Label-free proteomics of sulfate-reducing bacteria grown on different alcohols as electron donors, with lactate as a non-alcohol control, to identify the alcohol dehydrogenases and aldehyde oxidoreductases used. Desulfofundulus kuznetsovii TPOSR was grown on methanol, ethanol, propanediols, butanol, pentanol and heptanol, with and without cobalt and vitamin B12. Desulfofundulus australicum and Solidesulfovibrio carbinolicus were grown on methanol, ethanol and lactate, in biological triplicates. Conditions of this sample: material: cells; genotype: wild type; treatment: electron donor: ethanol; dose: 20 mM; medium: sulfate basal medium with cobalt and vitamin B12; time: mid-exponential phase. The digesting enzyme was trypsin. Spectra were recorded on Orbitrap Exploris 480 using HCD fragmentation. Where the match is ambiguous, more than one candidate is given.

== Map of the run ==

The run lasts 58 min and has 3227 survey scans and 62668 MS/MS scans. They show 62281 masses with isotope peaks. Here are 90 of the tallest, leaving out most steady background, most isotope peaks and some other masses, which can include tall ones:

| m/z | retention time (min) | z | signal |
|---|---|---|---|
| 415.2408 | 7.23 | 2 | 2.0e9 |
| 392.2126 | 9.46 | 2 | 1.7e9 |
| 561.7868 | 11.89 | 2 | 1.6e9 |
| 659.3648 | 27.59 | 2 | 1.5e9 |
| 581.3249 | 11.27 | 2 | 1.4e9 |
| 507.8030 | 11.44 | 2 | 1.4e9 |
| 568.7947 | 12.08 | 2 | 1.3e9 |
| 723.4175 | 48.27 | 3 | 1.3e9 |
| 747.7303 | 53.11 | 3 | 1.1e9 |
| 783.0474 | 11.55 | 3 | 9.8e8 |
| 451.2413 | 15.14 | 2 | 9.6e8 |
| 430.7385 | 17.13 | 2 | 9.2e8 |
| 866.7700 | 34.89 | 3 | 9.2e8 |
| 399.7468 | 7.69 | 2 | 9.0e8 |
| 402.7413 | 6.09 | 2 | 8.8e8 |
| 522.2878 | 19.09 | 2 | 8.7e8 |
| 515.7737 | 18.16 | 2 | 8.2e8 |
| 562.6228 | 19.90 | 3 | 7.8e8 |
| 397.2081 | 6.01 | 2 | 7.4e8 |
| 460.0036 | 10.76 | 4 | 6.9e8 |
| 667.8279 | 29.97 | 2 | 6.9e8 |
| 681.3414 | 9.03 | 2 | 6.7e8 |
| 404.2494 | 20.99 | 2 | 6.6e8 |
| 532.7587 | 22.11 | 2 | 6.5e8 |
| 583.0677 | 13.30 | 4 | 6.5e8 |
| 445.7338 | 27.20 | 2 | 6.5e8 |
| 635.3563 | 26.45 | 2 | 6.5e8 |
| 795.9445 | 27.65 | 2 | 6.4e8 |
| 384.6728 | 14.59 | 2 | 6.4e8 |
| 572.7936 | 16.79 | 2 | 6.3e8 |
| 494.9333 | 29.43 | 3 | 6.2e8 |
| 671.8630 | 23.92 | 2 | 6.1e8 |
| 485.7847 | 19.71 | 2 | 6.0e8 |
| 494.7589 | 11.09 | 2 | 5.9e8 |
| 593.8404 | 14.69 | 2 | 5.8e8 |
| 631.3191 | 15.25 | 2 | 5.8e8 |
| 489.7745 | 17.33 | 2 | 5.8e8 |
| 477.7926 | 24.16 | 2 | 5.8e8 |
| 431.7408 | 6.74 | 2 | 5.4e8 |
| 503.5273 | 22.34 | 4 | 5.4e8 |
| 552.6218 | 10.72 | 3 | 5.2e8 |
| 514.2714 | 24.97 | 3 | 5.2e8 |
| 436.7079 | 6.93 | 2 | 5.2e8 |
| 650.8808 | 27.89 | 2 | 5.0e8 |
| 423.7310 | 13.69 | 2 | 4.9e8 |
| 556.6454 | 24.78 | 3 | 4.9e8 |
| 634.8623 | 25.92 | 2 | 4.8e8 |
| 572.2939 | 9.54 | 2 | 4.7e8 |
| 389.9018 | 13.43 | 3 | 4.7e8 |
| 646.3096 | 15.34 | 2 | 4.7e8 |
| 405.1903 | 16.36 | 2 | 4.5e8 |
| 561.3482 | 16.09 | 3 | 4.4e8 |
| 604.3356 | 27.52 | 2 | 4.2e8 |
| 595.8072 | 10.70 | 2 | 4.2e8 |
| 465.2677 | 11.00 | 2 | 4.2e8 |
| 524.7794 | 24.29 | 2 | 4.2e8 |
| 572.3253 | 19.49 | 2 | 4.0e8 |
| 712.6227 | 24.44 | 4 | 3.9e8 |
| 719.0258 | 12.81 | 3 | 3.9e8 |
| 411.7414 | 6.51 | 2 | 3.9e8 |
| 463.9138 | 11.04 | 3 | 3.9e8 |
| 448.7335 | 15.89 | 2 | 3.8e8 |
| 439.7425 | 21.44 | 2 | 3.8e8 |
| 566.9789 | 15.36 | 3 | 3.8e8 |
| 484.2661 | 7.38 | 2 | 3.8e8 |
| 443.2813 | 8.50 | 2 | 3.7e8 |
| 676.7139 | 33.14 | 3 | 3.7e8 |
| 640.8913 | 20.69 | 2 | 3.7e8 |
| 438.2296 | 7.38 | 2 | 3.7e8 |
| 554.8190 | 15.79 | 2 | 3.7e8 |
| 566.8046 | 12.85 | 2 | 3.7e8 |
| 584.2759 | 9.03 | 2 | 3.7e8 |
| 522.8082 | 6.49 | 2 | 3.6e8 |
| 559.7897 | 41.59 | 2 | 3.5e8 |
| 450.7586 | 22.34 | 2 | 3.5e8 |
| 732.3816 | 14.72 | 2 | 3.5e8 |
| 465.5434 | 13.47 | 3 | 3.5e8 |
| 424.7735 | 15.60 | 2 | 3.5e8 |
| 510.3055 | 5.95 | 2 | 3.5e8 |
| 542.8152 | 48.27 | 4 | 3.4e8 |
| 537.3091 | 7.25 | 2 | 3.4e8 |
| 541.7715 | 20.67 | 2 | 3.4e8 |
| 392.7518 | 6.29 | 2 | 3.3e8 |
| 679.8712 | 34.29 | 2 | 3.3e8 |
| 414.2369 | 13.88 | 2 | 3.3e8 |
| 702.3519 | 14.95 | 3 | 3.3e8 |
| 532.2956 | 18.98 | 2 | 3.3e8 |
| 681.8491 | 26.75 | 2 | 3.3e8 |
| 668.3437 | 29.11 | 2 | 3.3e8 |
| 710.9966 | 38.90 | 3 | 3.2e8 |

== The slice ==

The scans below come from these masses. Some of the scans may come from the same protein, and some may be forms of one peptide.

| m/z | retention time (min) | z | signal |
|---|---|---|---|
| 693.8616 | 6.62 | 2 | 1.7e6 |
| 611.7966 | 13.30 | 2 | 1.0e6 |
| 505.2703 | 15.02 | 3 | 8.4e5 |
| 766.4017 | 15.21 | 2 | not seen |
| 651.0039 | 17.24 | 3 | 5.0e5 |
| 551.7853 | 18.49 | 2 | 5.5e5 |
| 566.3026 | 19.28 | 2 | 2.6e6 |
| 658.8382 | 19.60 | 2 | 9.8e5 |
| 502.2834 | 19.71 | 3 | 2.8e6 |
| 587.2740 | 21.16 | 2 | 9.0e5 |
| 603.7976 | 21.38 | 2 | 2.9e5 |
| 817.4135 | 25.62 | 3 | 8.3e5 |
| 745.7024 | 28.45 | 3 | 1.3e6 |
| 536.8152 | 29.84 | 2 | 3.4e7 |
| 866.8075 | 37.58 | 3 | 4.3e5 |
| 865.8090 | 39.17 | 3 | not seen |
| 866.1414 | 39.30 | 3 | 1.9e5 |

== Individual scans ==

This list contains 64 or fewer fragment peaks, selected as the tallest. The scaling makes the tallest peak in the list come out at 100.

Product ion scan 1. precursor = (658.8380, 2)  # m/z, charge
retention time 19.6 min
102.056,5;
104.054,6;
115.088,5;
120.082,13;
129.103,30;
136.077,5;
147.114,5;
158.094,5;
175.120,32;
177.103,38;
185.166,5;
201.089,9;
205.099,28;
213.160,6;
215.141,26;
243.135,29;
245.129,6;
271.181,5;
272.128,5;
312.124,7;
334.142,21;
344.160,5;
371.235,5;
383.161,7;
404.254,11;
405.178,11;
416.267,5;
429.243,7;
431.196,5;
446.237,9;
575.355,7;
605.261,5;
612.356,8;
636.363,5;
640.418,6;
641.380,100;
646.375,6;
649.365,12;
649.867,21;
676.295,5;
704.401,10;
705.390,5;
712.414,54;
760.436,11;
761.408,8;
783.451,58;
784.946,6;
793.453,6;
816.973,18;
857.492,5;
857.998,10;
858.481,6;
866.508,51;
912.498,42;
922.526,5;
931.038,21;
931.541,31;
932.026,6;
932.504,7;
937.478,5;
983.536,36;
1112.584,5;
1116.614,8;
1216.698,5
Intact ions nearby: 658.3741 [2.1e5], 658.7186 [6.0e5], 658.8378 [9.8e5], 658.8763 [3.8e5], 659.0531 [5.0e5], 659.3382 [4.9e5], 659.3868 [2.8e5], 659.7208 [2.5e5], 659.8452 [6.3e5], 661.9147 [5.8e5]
What each peak is:
175.120 → y1
416.267 → y4
641.380 → y6
712.414 → y7
783.451 → y8
912.498 → y9
983.536 → y10
1112.584 → y11
205.099 → b2
334.142 → b3
405.178 → b4
605.261 → b6
676.295 → b7
158.094 → y1-NH3
271.181 → y2-NH3
177.103 → a2
201.089 → internal EA
272.128 → internal AEA
102.056 → immonium E
120.082 → immonium F
Match: GFEAEAAPQGALR
Conf.: 99%

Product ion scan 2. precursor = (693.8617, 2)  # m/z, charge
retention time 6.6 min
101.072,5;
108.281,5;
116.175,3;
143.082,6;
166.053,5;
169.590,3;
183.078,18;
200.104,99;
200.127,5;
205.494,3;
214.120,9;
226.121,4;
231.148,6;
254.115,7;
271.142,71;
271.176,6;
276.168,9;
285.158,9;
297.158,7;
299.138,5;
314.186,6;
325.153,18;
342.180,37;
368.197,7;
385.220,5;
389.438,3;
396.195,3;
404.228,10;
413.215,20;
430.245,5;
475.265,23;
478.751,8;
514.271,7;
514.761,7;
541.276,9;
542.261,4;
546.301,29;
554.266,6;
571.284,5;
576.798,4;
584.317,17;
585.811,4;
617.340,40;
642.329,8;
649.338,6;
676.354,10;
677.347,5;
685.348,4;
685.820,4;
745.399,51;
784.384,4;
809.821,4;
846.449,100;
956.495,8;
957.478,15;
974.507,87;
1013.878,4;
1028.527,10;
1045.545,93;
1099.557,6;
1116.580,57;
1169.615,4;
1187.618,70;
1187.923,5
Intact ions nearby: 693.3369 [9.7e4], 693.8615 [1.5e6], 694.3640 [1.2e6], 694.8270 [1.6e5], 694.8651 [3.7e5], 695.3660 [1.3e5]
What each peak is:
276.168 → y2
404.228 → y3
475.265 → y4
546.301 → y5
617.340 → y6
745.399 → y7
846.449 → y8
974.507 → y9
1045.545 → y10
1116.580 → y11
1187.618 → y12
200.104 → b2
271.142 → b3
342.180 → b4
413.215 → b5
541.276 → b6
642.329 → b7
956.495 → y9-H2O
957.478 → y9-NH3
478.751 → y9-H2O²⁺
1028.527 → y10-NH3
514.271 → y10-H2O²⁺
514.761 → y10-NH3²⁺
1099.557 → y11-NH3
1169.615 → y12-H2O
649.338 → y13-H2O²⁺
183.078 → b2-NH3
254.115 → b3-NH3
325.153 → b4-NH3
314.186 → a4
385.220 → a5
685.348 → precursor-NH3²⁺
143.082 → internal AA
214.120 → internal AAA
101.072 → immonium Q
Match: AQAAAQTQAAAQTR
Conf.: 99%

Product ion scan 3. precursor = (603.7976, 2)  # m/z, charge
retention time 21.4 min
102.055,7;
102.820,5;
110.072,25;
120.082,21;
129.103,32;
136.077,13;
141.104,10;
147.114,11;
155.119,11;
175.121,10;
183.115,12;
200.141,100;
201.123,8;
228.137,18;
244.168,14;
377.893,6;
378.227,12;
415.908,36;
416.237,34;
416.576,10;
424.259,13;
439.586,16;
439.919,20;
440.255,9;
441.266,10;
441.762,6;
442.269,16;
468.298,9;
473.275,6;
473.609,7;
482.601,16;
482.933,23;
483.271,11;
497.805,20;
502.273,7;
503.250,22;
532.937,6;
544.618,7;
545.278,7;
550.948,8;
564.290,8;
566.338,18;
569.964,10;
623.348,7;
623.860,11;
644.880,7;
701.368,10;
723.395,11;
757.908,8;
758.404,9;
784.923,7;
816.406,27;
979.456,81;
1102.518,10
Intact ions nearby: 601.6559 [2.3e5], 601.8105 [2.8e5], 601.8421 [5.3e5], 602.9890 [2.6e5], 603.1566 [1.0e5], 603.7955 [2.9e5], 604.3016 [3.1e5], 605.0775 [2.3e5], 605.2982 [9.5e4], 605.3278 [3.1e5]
What each peak is:
147.114 → y1
244.168 → y2
442.269 → y4
701.368 → y6
816.406 → y7
979.456 → y8
228.137 → b2
129.103 → y1-H2O
424.259 → y4-H2O
200.141 → a2
136.077 → immonium Y
Match: NIYDQMPTPK
Conf.: 99%

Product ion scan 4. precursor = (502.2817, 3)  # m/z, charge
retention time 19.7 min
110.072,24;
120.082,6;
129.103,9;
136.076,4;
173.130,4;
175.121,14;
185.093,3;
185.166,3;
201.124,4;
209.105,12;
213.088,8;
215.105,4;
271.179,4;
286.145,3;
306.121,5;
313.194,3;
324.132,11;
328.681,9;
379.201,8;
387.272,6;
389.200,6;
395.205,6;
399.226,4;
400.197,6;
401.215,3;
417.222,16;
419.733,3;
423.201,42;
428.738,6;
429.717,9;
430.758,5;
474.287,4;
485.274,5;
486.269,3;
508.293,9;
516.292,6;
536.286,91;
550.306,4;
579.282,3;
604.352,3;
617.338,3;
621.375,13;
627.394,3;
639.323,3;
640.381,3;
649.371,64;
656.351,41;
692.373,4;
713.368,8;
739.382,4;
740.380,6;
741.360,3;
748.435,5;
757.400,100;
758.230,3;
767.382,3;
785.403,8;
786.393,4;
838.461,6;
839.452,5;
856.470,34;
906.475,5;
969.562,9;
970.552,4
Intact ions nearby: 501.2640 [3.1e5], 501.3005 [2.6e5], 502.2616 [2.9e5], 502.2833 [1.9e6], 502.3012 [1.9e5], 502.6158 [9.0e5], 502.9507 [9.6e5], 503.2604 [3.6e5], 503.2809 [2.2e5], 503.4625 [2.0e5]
What each peak is:
175.121 → y1
417.222 → y3
516.292 → y4
656.351 → y6
328.681 → y6²⁺
757.400 → y7
379.201 → y7²⁺
856.470 → y8
428.738 → y8²⁺
969.562 → y9
209.105 → b2
324.132 → b3
423.201 → b4
536.286 → b5
649.371 → b6
748.435 → b7
400.197 → y3-NH3
639.323 → y6-NH3
739.382 → y7-H2O
740.380 → y7-NH3
838.461 → y8-H2O
419.733 → y8-H2O²⁺
306.121 → b3-H2O
486.269 → b10-H2O²⁺
395.205 → a4
508.293 → a5
621.375 → a6
173.130 → internal VT-CO
201.124 → internal VT
215.105 → internal DV
399.226 → internal ADVL
110.072 → immonium H
Match: HADVLLVTGT[-18.0106]VNQR
Conf.: 70%

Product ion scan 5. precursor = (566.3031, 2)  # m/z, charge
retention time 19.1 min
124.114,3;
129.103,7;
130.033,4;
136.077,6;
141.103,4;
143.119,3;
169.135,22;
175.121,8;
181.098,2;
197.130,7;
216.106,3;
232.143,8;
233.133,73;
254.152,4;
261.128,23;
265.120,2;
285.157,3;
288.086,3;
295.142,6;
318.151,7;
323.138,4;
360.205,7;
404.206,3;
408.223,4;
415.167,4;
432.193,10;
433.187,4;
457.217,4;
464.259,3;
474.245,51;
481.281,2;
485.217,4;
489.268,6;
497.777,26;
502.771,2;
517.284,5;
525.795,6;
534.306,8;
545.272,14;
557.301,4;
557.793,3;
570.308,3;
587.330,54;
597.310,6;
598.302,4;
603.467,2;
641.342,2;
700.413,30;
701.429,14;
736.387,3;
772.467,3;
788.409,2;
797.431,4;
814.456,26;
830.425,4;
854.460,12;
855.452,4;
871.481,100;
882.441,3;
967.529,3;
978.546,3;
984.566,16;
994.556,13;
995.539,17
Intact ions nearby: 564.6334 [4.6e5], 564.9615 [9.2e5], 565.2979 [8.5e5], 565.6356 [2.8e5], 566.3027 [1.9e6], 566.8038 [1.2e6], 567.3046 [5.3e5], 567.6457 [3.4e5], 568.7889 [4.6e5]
What each peak is:
175.121 → y1
232.143 → y2
360.205 → y3
474.245 → y4
587.330 → y5
700.413 → y6
814.456 → y7
871.481 → y8
984.566 → y9
261.128 → b2
318.151 → b3
432.193 → b4
545.272 → b5
457.217 → y4-NH3
570.308 → y5-NH3
797.431 → y7-NH3
854.460 → y8-NH3
967.529 → y9-NH3
197.130 → b2-CH4SO
254.152 → b3-CH4SO
415.167 → b4-NH3
481.281 → b5-CH4SO
641.342 → b6-NH3
233.133 → a2
517.284 → a5
534.306 → precursor-CH4SO²⁺
557.301 → precursor-H2O²⁺
557.793 → precursor-NH3²⁺
285.157 → internal LGN
Match: M[+15.9949]LGNLINQGR
Conf.: 99%

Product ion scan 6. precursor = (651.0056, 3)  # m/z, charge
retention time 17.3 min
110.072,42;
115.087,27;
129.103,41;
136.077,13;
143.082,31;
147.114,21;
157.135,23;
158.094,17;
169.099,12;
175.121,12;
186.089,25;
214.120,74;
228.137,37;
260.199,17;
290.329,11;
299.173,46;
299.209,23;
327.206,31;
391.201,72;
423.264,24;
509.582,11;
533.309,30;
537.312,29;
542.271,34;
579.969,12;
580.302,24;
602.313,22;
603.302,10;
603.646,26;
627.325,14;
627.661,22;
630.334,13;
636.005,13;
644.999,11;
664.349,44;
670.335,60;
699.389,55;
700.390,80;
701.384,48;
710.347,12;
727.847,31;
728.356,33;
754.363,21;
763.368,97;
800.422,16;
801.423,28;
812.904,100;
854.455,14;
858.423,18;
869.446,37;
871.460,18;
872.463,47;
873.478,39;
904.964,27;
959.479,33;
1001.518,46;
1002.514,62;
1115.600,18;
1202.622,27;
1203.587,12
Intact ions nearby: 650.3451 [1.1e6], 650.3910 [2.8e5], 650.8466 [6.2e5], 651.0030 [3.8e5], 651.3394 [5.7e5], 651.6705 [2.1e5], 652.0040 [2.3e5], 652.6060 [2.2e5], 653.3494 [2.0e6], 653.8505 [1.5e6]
What each peak is:
175.121 → y1
533.309 → y5
664.349 → y6
858.423 → y8
959.479 → y9
670.335 → y13²⁺
727.847 → y14²⁺
763.368 → y15²⁺
812.904 → y16²⁺
869.446 → y17²⁺
579.969 → y17³⁺
904.964 → y18²⁺
603.646 → y18³⁺
627.325 → y19³⁺
143.082 → b2
214.120 → b3
327.206 → b4
158.094 → y1-NH3
754.363 → y15-H2O²⁺
115.087 → a2
299.209 → a4
644.999 → precursor-H2O³⁺
110.072 → immonium H
580.302 → y17³⁺ M+1
627.661 → y19³⁺ M+1
728.356 → y14²⁺ M+1
Match: AAAIVADHGSVTGHMASLSR
Conf.: 99%

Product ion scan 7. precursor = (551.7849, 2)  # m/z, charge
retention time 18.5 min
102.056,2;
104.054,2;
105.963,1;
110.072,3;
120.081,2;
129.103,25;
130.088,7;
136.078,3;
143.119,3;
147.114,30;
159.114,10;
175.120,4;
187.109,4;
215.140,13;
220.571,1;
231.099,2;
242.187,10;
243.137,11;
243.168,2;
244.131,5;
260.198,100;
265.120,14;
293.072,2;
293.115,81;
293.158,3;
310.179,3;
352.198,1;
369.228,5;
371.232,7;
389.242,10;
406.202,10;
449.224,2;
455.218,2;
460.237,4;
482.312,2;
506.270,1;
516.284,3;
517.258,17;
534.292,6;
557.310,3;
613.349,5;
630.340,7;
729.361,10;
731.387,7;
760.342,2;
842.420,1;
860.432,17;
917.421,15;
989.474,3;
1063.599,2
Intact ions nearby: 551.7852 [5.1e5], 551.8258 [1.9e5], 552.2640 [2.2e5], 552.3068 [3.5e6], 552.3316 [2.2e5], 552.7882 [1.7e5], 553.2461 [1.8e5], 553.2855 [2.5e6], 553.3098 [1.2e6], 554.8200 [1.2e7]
What each peak is:
175.120 → y1
460.237 → y4
517.258 → y5
630.340 → y6
731.387 → y7
860.432 → y8
989.474 → y9
243.137 → b2
842.420 → y8-H2O
455.218 → b4-H2O
215.140 → a2
102.056 → immonium E
104.054 → immonium M
Match: LEETLGPGMR
Conf.: 99%

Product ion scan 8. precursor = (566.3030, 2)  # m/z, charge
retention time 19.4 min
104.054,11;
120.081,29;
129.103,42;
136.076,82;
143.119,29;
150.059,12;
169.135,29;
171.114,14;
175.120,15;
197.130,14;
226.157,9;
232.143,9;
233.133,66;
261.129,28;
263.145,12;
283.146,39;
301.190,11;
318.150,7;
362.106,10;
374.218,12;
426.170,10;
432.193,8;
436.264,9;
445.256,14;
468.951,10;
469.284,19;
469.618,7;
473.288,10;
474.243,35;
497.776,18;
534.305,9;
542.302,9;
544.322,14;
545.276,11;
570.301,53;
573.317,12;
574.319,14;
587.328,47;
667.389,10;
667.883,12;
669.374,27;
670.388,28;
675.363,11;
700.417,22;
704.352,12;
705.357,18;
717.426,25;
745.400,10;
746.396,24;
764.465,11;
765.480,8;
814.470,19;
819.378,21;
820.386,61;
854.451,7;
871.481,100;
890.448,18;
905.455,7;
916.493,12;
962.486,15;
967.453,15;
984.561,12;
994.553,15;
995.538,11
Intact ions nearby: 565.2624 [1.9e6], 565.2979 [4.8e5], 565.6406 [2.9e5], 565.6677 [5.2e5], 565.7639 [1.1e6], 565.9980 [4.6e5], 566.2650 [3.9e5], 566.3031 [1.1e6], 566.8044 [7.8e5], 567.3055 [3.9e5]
Same precursor as scan 5 and at about the same time. Recurring here: scan 5's b5, y1, y2, y4, y5, y6, y8 and y9.
What each peak is:
175.120 → y1
232.143 → y2
474.243 → y4
587.328 → y5
700.417 → y6
871.481 → y8
984.561 → y9
261.129 → b2
318.150 → b3
432.193 → b4
545.276 → b5
570.301 → y5-NH3
854.451 → y8-NH3
197.130 → b2-CH4SO
233.133 → a2
534.305 → precursor-CH4SO²⁺
104.054 → immonium M
Match: M[+15.9949]LGNLINQGR
Conf.: 99%

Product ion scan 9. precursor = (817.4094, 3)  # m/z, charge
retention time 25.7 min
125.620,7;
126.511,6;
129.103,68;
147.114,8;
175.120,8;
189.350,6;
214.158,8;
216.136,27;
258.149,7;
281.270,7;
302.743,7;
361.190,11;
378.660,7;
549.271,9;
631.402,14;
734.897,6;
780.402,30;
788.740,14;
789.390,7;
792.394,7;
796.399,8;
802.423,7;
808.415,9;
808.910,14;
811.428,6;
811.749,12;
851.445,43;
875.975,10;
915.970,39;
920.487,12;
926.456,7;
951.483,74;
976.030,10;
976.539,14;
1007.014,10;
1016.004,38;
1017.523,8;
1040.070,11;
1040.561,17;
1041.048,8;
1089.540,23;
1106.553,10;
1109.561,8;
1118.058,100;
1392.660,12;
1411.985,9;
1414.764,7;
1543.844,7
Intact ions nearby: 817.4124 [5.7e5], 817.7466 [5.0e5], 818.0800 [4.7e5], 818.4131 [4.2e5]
What each peak is:
175.120 → y1
780.402 → y14²⁺
851.445 → y16²⁺
915.970 → y17²⁺
951.483 → y18²⁺
1016.004 → y19²⁺
1089.540 → y20²⁺
1118.058 → y21²⁺
216.136 → b2
549.271 → b5
Match: SKGFEAEAAPQGALRDVQEAYGR
Conf.: 90%

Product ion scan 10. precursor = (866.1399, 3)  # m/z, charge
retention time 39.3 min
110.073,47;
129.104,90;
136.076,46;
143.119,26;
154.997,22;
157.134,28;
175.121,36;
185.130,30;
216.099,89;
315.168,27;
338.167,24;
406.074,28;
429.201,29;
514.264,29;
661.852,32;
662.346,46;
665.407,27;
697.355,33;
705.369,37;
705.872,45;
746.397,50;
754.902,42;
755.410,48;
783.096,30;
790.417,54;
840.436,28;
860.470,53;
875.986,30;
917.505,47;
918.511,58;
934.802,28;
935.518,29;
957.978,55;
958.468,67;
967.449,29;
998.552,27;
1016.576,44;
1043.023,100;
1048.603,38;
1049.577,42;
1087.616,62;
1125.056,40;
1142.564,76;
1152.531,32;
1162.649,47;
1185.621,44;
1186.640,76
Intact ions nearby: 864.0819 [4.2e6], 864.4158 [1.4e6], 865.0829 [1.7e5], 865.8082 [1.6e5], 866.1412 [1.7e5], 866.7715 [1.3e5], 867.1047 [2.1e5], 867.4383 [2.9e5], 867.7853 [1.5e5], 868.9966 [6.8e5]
What each peak is:
175.121 → y1
917.505 → y9
1016.576 → y10
1087.616 → y11
1185.621 → b11
661.852 → b12²⁺
705.369 → b13²⁺
754.902 → b14²⁺
790.417 → b15²⁺
998.552 → y10-H2O
746.397 → b14-NH3²⁺
110.073 → immonium H
136.076 → immonium Y
705.872 → b13²⁺ M+1
755.410 → b14²⁺ M+1
918.511 → y9 M+1
Match: GYGLRPGELLEHSVAVAVASETLAR selected as M+1
Conf.: 90%

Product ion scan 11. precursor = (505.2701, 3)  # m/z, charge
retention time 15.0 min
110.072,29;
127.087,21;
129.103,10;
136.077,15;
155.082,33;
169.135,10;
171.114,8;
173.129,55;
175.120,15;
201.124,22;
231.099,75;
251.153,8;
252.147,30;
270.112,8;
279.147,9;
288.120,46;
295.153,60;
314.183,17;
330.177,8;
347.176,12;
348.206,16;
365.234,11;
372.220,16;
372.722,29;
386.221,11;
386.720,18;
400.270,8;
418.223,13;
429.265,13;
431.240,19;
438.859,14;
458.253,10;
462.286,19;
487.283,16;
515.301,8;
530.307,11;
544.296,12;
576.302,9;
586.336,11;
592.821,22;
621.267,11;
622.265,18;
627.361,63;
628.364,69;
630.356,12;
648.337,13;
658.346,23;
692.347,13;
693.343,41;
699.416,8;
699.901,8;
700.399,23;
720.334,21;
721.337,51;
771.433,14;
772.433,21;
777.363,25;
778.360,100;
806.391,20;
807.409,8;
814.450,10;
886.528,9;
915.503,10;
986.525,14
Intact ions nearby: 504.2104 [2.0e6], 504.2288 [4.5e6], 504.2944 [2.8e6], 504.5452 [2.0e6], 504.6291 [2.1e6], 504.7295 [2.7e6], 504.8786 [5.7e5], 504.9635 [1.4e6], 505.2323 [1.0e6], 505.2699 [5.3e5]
What each peak is:
175.120 → y1
400.270 → y3
515.301 → y4
586.336 → y5
699.416 → y6
814.450 → y7
915.503 → y8
458.253 → y8²⁺
986.525 → y9
544.296 → y10²⁺
592.821 → y11²⁺
201.124 → b2
648.337 → y12-H2O²⁺
173.129 → a2
Match: SLEPTATDIADKPR
Conf.: 99%
Looks chimeric with: LGVNHHLIPVNAAR (3+, m/z 504.29): b2 171.114, y4 431.240, y5 530.307, y6 627.361, b6 658.346, b7 771.433

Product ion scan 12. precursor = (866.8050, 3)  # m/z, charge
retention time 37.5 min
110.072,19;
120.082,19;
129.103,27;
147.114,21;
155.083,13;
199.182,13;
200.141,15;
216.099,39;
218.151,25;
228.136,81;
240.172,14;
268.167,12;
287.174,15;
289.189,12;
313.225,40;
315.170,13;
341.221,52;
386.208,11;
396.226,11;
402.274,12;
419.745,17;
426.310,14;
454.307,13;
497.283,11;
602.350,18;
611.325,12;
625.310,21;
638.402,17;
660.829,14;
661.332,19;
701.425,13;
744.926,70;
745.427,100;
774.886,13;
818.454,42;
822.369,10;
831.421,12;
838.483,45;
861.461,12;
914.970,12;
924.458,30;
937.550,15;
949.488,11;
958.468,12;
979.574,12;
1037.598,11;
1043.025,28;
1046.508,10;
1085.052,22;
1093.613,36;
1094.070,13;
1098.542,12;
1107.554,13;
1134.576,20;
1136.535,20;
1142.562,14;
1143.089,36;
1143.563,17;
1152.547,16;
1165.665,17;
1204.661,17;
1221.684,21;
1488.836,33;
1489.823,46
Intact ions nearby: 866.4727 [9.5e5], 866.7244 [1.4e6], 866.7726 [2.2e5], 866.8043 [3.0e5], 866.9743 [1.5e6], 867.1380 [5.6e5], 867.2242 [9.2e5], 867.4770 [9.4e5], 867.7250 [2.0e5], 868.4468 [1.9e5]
What each peak is:
147.114 → y1
218.151 → y2
602.350 → y6
701.425 → y7
838.483 → y8
419.745 → y8²⁺
937.550 → y9
1165.665 → y11
611.325 → b5
1136.535 → b10
625.310 → b11²⁺
660.829 → b12²⁺
774.886 → b14²⁺
831.421 → b15²⁺
949.488 → b17²⁺
1085.052 → b20²⁺
1134.576 → b21²⁺
129.103 → y1-H2O
200.141 → y2-H2O
313.225 → y3-H2O
110.072 → immonium H
661.332 → b12²⁺ M+1
Match: LRPDESPEPDLALDLVHVGDVIAK
Conf.: 99%
Looks chimeric with: GGLILSSEDNGKTLNSQIFPGIQGGPLMHVIAAK (4+, m/z 866.47): b3 228.136, y3 289.189, b4 341.221, y4 402.274, b5 454.307, y6 638.402, y12 1221.684, y15 1488.836

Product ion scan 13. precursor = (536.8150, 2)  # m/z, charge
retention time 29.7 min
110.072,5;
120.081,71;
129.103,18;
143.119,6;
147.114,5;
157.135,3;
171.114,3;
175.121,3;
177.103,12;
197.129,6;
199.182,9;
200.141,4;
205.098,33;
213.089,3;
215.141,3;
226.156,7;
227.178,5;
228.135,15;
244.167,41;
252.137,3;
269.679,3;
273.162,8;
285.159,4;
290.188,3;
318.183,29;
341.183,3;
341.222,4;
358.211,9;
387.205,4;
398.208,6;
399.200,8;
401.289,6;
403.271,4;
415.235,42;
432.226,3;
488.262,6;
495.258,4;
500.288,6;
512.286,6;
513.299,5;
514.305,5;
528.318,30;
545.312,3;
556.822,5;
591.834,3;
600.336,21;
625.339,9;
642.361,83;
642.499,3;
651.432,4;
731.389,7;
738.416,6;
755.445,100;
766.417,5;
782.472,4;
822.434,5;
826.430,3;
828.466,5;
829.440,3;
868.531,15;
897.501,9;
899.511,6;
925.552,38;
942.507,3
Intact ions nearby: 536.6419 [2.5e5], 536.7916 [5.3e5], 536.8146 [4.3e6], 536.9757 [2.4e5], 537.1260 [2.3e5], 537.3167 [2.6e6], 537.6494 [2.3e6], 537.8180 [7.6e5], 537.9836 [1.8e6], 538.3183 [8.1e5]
What each peak is:
147.114 → y1
244.167 → y2
358.211 → y3
415.235 → y4
528.318 → y5
642.361 → y6
755.445 → y7
868.531 → y8
925.552 → y9
205.098 → b2
318.183 → b3
545.312 → b5
129.103 → y1-H2O
226.156 → y2-H2O
341.183 → y3-NH3
398.208 → y4-NH3
625.339 → y6-NH3
738.416 → y7-NH3
177.103 → a2
290.188 → a3
143.119 → internal GI-CO
171.114 → internal GI
199.182 → internal IL-CO
200.141 → internal LN-CO
227.178 → internal IL
228.135 → internal LN
285.159 → internal NIG
341.222 → internal ILN
399.200 → internal NIGN
120.081 → immonium F
Match: FGILNIGNPK
Conf.: 99%

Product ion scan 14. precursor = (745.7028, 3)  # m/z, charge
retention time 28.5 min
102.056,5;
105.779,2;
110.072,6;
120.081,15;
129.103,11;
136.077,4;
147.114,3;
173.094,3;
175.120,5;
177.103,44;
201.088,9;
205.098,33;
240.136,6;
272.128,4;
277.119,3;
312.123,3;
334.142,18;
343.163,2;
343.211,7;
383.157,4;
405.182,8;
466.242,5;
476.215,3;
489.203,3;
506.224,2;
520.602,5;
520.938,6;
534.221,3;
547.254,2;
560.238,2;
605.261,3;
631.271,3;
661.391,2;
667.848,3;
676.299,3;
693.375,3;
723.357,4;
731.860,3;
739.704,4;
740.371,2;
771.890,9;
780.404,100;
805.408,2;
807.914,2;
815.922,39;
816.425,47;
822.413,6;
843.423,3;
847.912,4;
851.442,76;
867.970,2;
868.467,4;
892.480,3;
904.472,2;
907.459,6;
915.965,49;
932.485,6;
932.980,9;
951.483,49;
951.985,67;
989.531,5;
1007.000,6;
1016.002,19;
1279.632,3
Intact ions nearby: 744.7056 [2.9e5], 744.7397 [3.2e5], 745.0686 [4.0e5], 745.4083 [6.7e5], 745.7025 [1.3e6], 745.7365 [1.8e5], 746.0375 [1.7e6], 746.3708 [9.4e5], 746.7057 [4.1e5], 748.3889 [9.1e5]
Compared with scan 9, the neutral mass is about 215.12 Da lighter. The peaks in common include that scan's y1, y14²⁺, y16²⁺, y17²⁺, y18²⁺ and y19²⁺. Shifted by that mass: that scan's b5 to 334.142 (b3 here).
What each peak is:
175.120 → y1
466.242 → y4
822.413 → y7
667.848 → y12²⁺
780.404 → y14²⁺
815.922 → y15²⁺
851.442 → y16²⁺
915.965 → y17²⁺
951.483 → y18²⁺
1016.002 → y19²⁺
205.098 → b2
334.142 → b3
405.182 → b4
534.221 → b5
605.261 → b6
676.299 → b7
723.357 → y13-NH3²⁺
771.890 → y14-NH3²⁺
907.459 → y17-NH3²⁺
1007.000 → y19-H2O²⁺
177.103 → a2
506.224 → a5
739.704 → precursor-H2O³⁺
173.094 → internal EA-CO
201.088 → internal EA
240.136 → internal AAP
272.128 → internal AEA
277.119 → internal FE
343.163 → internal DVQ
102.056 → immonium E
120.081 → immonium F
136.077 → immonium Y
816.425 → y15²⁺ M+1
951.985 → y18²⁺ M+1
Match: GFEAEAAPQGALRDVQEAYGR
Conf.: 99%

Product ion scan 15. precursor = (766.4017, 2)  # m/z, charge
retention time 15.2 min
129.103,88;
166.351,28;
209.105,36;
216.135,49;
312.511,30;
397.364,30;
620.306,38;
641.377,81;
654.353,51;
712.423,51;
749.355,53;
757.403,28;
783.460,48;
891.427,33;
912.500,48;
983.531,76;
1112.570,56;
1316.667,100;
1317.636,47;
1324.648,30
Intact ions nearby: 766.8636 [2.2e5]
Relative to scan 1, the neutral mass is about 215.13 Da heavier. Recurring here: scan 1's y6, y7, y8, y9, y10 and y11. Shifted by that mass: that scan's b4 to 620.306 (b6 here), b7 to 891.427 (b9 here).
What each peak is:
641.377 → y6
712.423 → y7
783.460 → y8
912.500 → y9
983.531 → y10
1112.570 → y11
1316.667 → y13
216.135 → b2
620.306 → b6
749.355 → b7
891.427 → b9
757.403 → precursor-H2O²⁺
Match: SKGFEAEAAPQGALR
Conf.: 99%

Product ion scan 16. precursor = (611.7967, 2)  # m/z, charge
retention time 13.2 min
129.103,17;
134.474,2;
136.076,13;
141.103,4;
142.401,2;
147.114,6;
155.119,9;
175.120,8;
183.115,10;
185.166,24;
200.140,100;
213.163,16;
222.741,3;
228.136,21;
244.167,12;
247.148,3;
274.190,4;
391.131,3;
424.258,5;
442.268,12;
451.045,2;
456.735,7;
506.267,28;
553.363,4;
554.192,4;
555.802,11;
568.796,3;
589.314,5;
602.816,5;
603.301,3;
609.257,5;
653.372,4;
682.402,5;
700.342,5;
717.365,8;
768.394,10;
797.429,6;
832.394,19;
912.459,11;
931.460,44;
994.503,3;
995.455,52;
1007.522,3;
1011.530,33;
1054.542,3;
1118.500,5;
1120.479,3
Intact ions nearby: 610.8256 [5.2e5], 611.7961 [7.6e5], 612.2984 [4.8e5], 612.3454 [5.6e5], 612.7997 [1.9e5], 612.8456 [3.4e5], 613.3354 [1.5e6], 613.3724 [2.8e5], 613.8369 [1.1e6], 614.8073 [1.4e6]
Relative to scan 3, this peptide measures about 16.00 Da heavier. Recurring here: scan 3's b2, y1, y2 and y4. Shifted by that mass: scan 3's y6 to 717.365, y7 to 832.394, y8 to 995.455.
What each peak is:
147.114 → y1
244.167 → y2
442.268 → y4
717.365 → y6
832.394 → y7
995.455 → y8
228.136 → b2
129.103 → y1-H2O
424.258 → y4-H2O
700.342 → y6-NH3
768.394 → y7-CH4SO
931.460 → y8-CH4SO
200.140 → a2
391.131 → internal DQM[+15.9949]
554.192 → internal YDQM[+15.9949]
136.076 → immonium Y
Match: NIYDQM[+15.9949]PTPK
Conf.: 99%

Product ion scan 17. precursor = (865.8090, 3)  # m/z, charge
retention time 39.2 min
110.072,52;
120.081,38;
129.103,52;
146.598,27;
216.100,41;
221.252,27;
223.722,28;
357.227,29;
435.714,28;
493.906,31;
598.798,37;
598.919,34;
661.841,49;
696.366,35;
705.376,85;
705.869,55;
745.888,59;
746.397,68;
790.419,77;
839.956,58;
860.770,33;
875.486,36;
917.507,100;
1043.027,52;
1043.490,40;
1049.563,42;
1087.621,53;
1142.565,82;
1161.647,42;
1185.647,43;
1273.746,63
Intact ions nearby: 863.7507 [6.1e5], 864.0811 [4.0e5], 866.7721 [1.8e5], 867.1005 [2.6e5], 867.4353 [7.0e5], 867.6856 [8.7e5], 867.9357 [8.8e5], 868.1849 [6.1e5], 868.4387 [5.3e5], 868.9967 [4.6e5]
What each peak is:
917.507 → y9
1087.621 → y11
1185.647 → b11
661.841 → b12²⁺
705.376 → b13²⁺
790.419 → b15²⁺
839.956 → b16²⁺
875.486 → b17²⁺
696.366 → b13-H2O²⁺
745.888 → b14-H2O²⁺
746.397 → b14-NH3²⁺
110.072 → immonium H
Match: GYGLRPGELLEHSVAVAVASETLAR
Conf.: 60%

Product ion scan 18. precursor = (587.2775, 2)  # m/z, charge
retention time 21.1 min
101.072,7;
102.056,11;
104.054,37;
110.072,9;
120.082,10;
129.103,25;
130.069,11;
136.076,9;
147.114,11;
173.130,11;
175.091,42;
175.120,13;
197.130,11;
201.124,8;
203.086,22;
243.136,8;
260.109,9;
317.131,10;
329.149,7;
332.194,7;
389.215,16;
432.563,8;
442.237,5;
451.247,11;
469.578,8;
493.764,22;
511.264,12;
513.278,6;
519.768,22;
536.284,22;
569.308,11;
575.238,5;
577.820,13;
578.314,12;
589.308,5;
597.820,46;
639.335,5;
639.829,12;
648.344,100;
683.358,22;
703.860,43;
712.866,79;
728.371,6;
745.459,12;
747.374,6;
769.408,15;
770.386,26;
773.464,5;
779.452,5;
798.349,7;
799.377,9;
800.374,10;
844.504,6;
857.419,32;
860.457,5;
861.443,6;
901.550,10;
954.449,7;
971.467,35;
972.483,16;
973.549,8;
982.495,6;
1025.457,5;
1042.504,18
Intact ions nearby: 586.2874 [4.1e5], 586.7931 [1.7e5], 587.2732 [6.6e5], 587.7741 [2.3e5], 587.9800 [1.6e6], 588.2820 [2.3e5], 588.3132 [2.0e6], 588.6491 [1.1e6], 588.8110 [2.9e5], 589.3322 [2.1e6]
What each peak is:
147.114 → y1
332.194 → y4
389.215 → y5
536.284 → y6
683.358 → y7
770.386 → y8
857.419 → y9
971.467 → y10
1042.504 → y11
203.086 → b2
317.131 → b3
129.103 → y1-H2O
201.124 → y2-NH3
954.449 → y10-NH3
1025.457 → y11-NH3
175.091 → a2
104.054 → immonium M
120.082 → immonium F
Match: MANSSFFGGGAK
Conf.: 99%

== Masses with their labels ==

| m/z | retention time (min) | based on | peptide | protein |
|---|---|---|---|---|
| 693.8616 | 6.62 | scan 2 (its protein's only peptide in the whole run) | AQAAAQTQAAAQTR | Uncharacterized protein (A0A4P6HTR4) (rests on one peptide) |
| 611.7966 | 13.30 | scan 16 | NIYDQM[+15.9949]PTPK | NADH-quinone oxidoreductase subunit B (A0A4P6HUP2) |
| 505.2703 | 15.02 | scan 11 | SLEPTATDIADKPR | Phosphoenolpyruvate synthase (A0A4P6HN35) |
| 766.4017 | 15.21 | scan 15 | SKGFEAEAAPQGALR | cpaB |
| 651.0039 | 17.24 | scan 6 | AAAIVADHGSVTGHMASLSR | Phosphoenolpyruvate synthase (A0A4P6HN35) |
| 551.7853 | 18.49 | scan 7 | LEETLGPGMR | Phosphoenolpyruvate synthase (A0A4P6HN35) |
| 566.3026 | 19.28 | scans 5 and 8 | M[+15.9949]LGNLINQGR | NADH-quinone oxidoreductase subunit B (A0A4P6HUP2) |
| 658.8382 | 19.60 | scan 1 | GFEAEAAPQGALR | cpaB |
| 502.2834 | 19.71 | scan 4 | HADVLLVTGT[-18.0106]VNQR (uncertain) | NADH-quinone oxidoreductase subunit B (A0A4P6HUP2), if the peptide is right |
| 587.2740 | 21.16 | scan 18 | MANSSFFGGGAK | Histidine kinase (A0A4P6HKW7) |
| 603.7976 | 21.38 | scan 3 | NIYDQMPTPK | NADH-quinone oxidoreductase subunit B (A0A4P6HUP2) |
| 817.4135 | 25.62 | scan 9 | SKGFEAEAAPQGALRDVQEAYGR | cpaB |
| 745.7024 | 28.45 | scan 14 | GFEAEAAPQGALRDVQEAYGR | cpaB |
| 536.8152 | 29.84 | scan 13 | FGILNIGNPK | NADH-quinone oxidoreductase subunit B (A0A4P6HUP2) |
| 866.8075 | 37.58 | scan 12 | LRPDESPEPDLALDLVHVGDVIAK | Histidine kinase (A0A4P6HKW7) |
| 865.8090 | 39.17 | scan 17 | GYGLRPGELLEHSVAVAVASETLAR (uncertain) | Histidine kinase (A0A4P6HKW7), if the peptide is right |
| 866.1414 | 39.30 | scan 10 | GYGLRPGELLEHSVAVAVASETLAR selected as M+1 | Histidine kinase (A0A4P6HKW7) |

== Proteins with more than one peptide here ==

- Scans 1, 9, 14 and 15: 4 peptides of Flp pilus assembly protein CpaB (cpaB, A0A4P6HNB0, Solidesulfovibrio carbinolicus). These scans cover residues 67-89 of its 300 residues.
- Scans 3, 5, 8, 13 and 16: 3 peptides of NADH-quinone oxidoreductase subunit B (C3Y92_19025, A0A4P6HUP2, Solidesulfovibrio carbinolicus). These scans cover residues 1-10, 44-53 and 74-83 of its 147 residues. Scan 4 may belong here too.
- Scans 6, 7 and 11: 3 peptides of Phosphoenolpyruvate synthase (C3Y92_04490, A0A4P6HN35, Solidesulfovibrio carbinolicus). These scans cover residues 228-237, 357-370 and 508-527 of its 872 residues.
- Scans 10, 12 and 18: 3 peptides of Histidine kinase (C3Y92_11480, A0A4P6HKW7, Solidesulfovibrio carbinolicus). These scans cover residues 55-66, 101-125 and 208-231 of its 284 residues. Scan 17 may belong here too.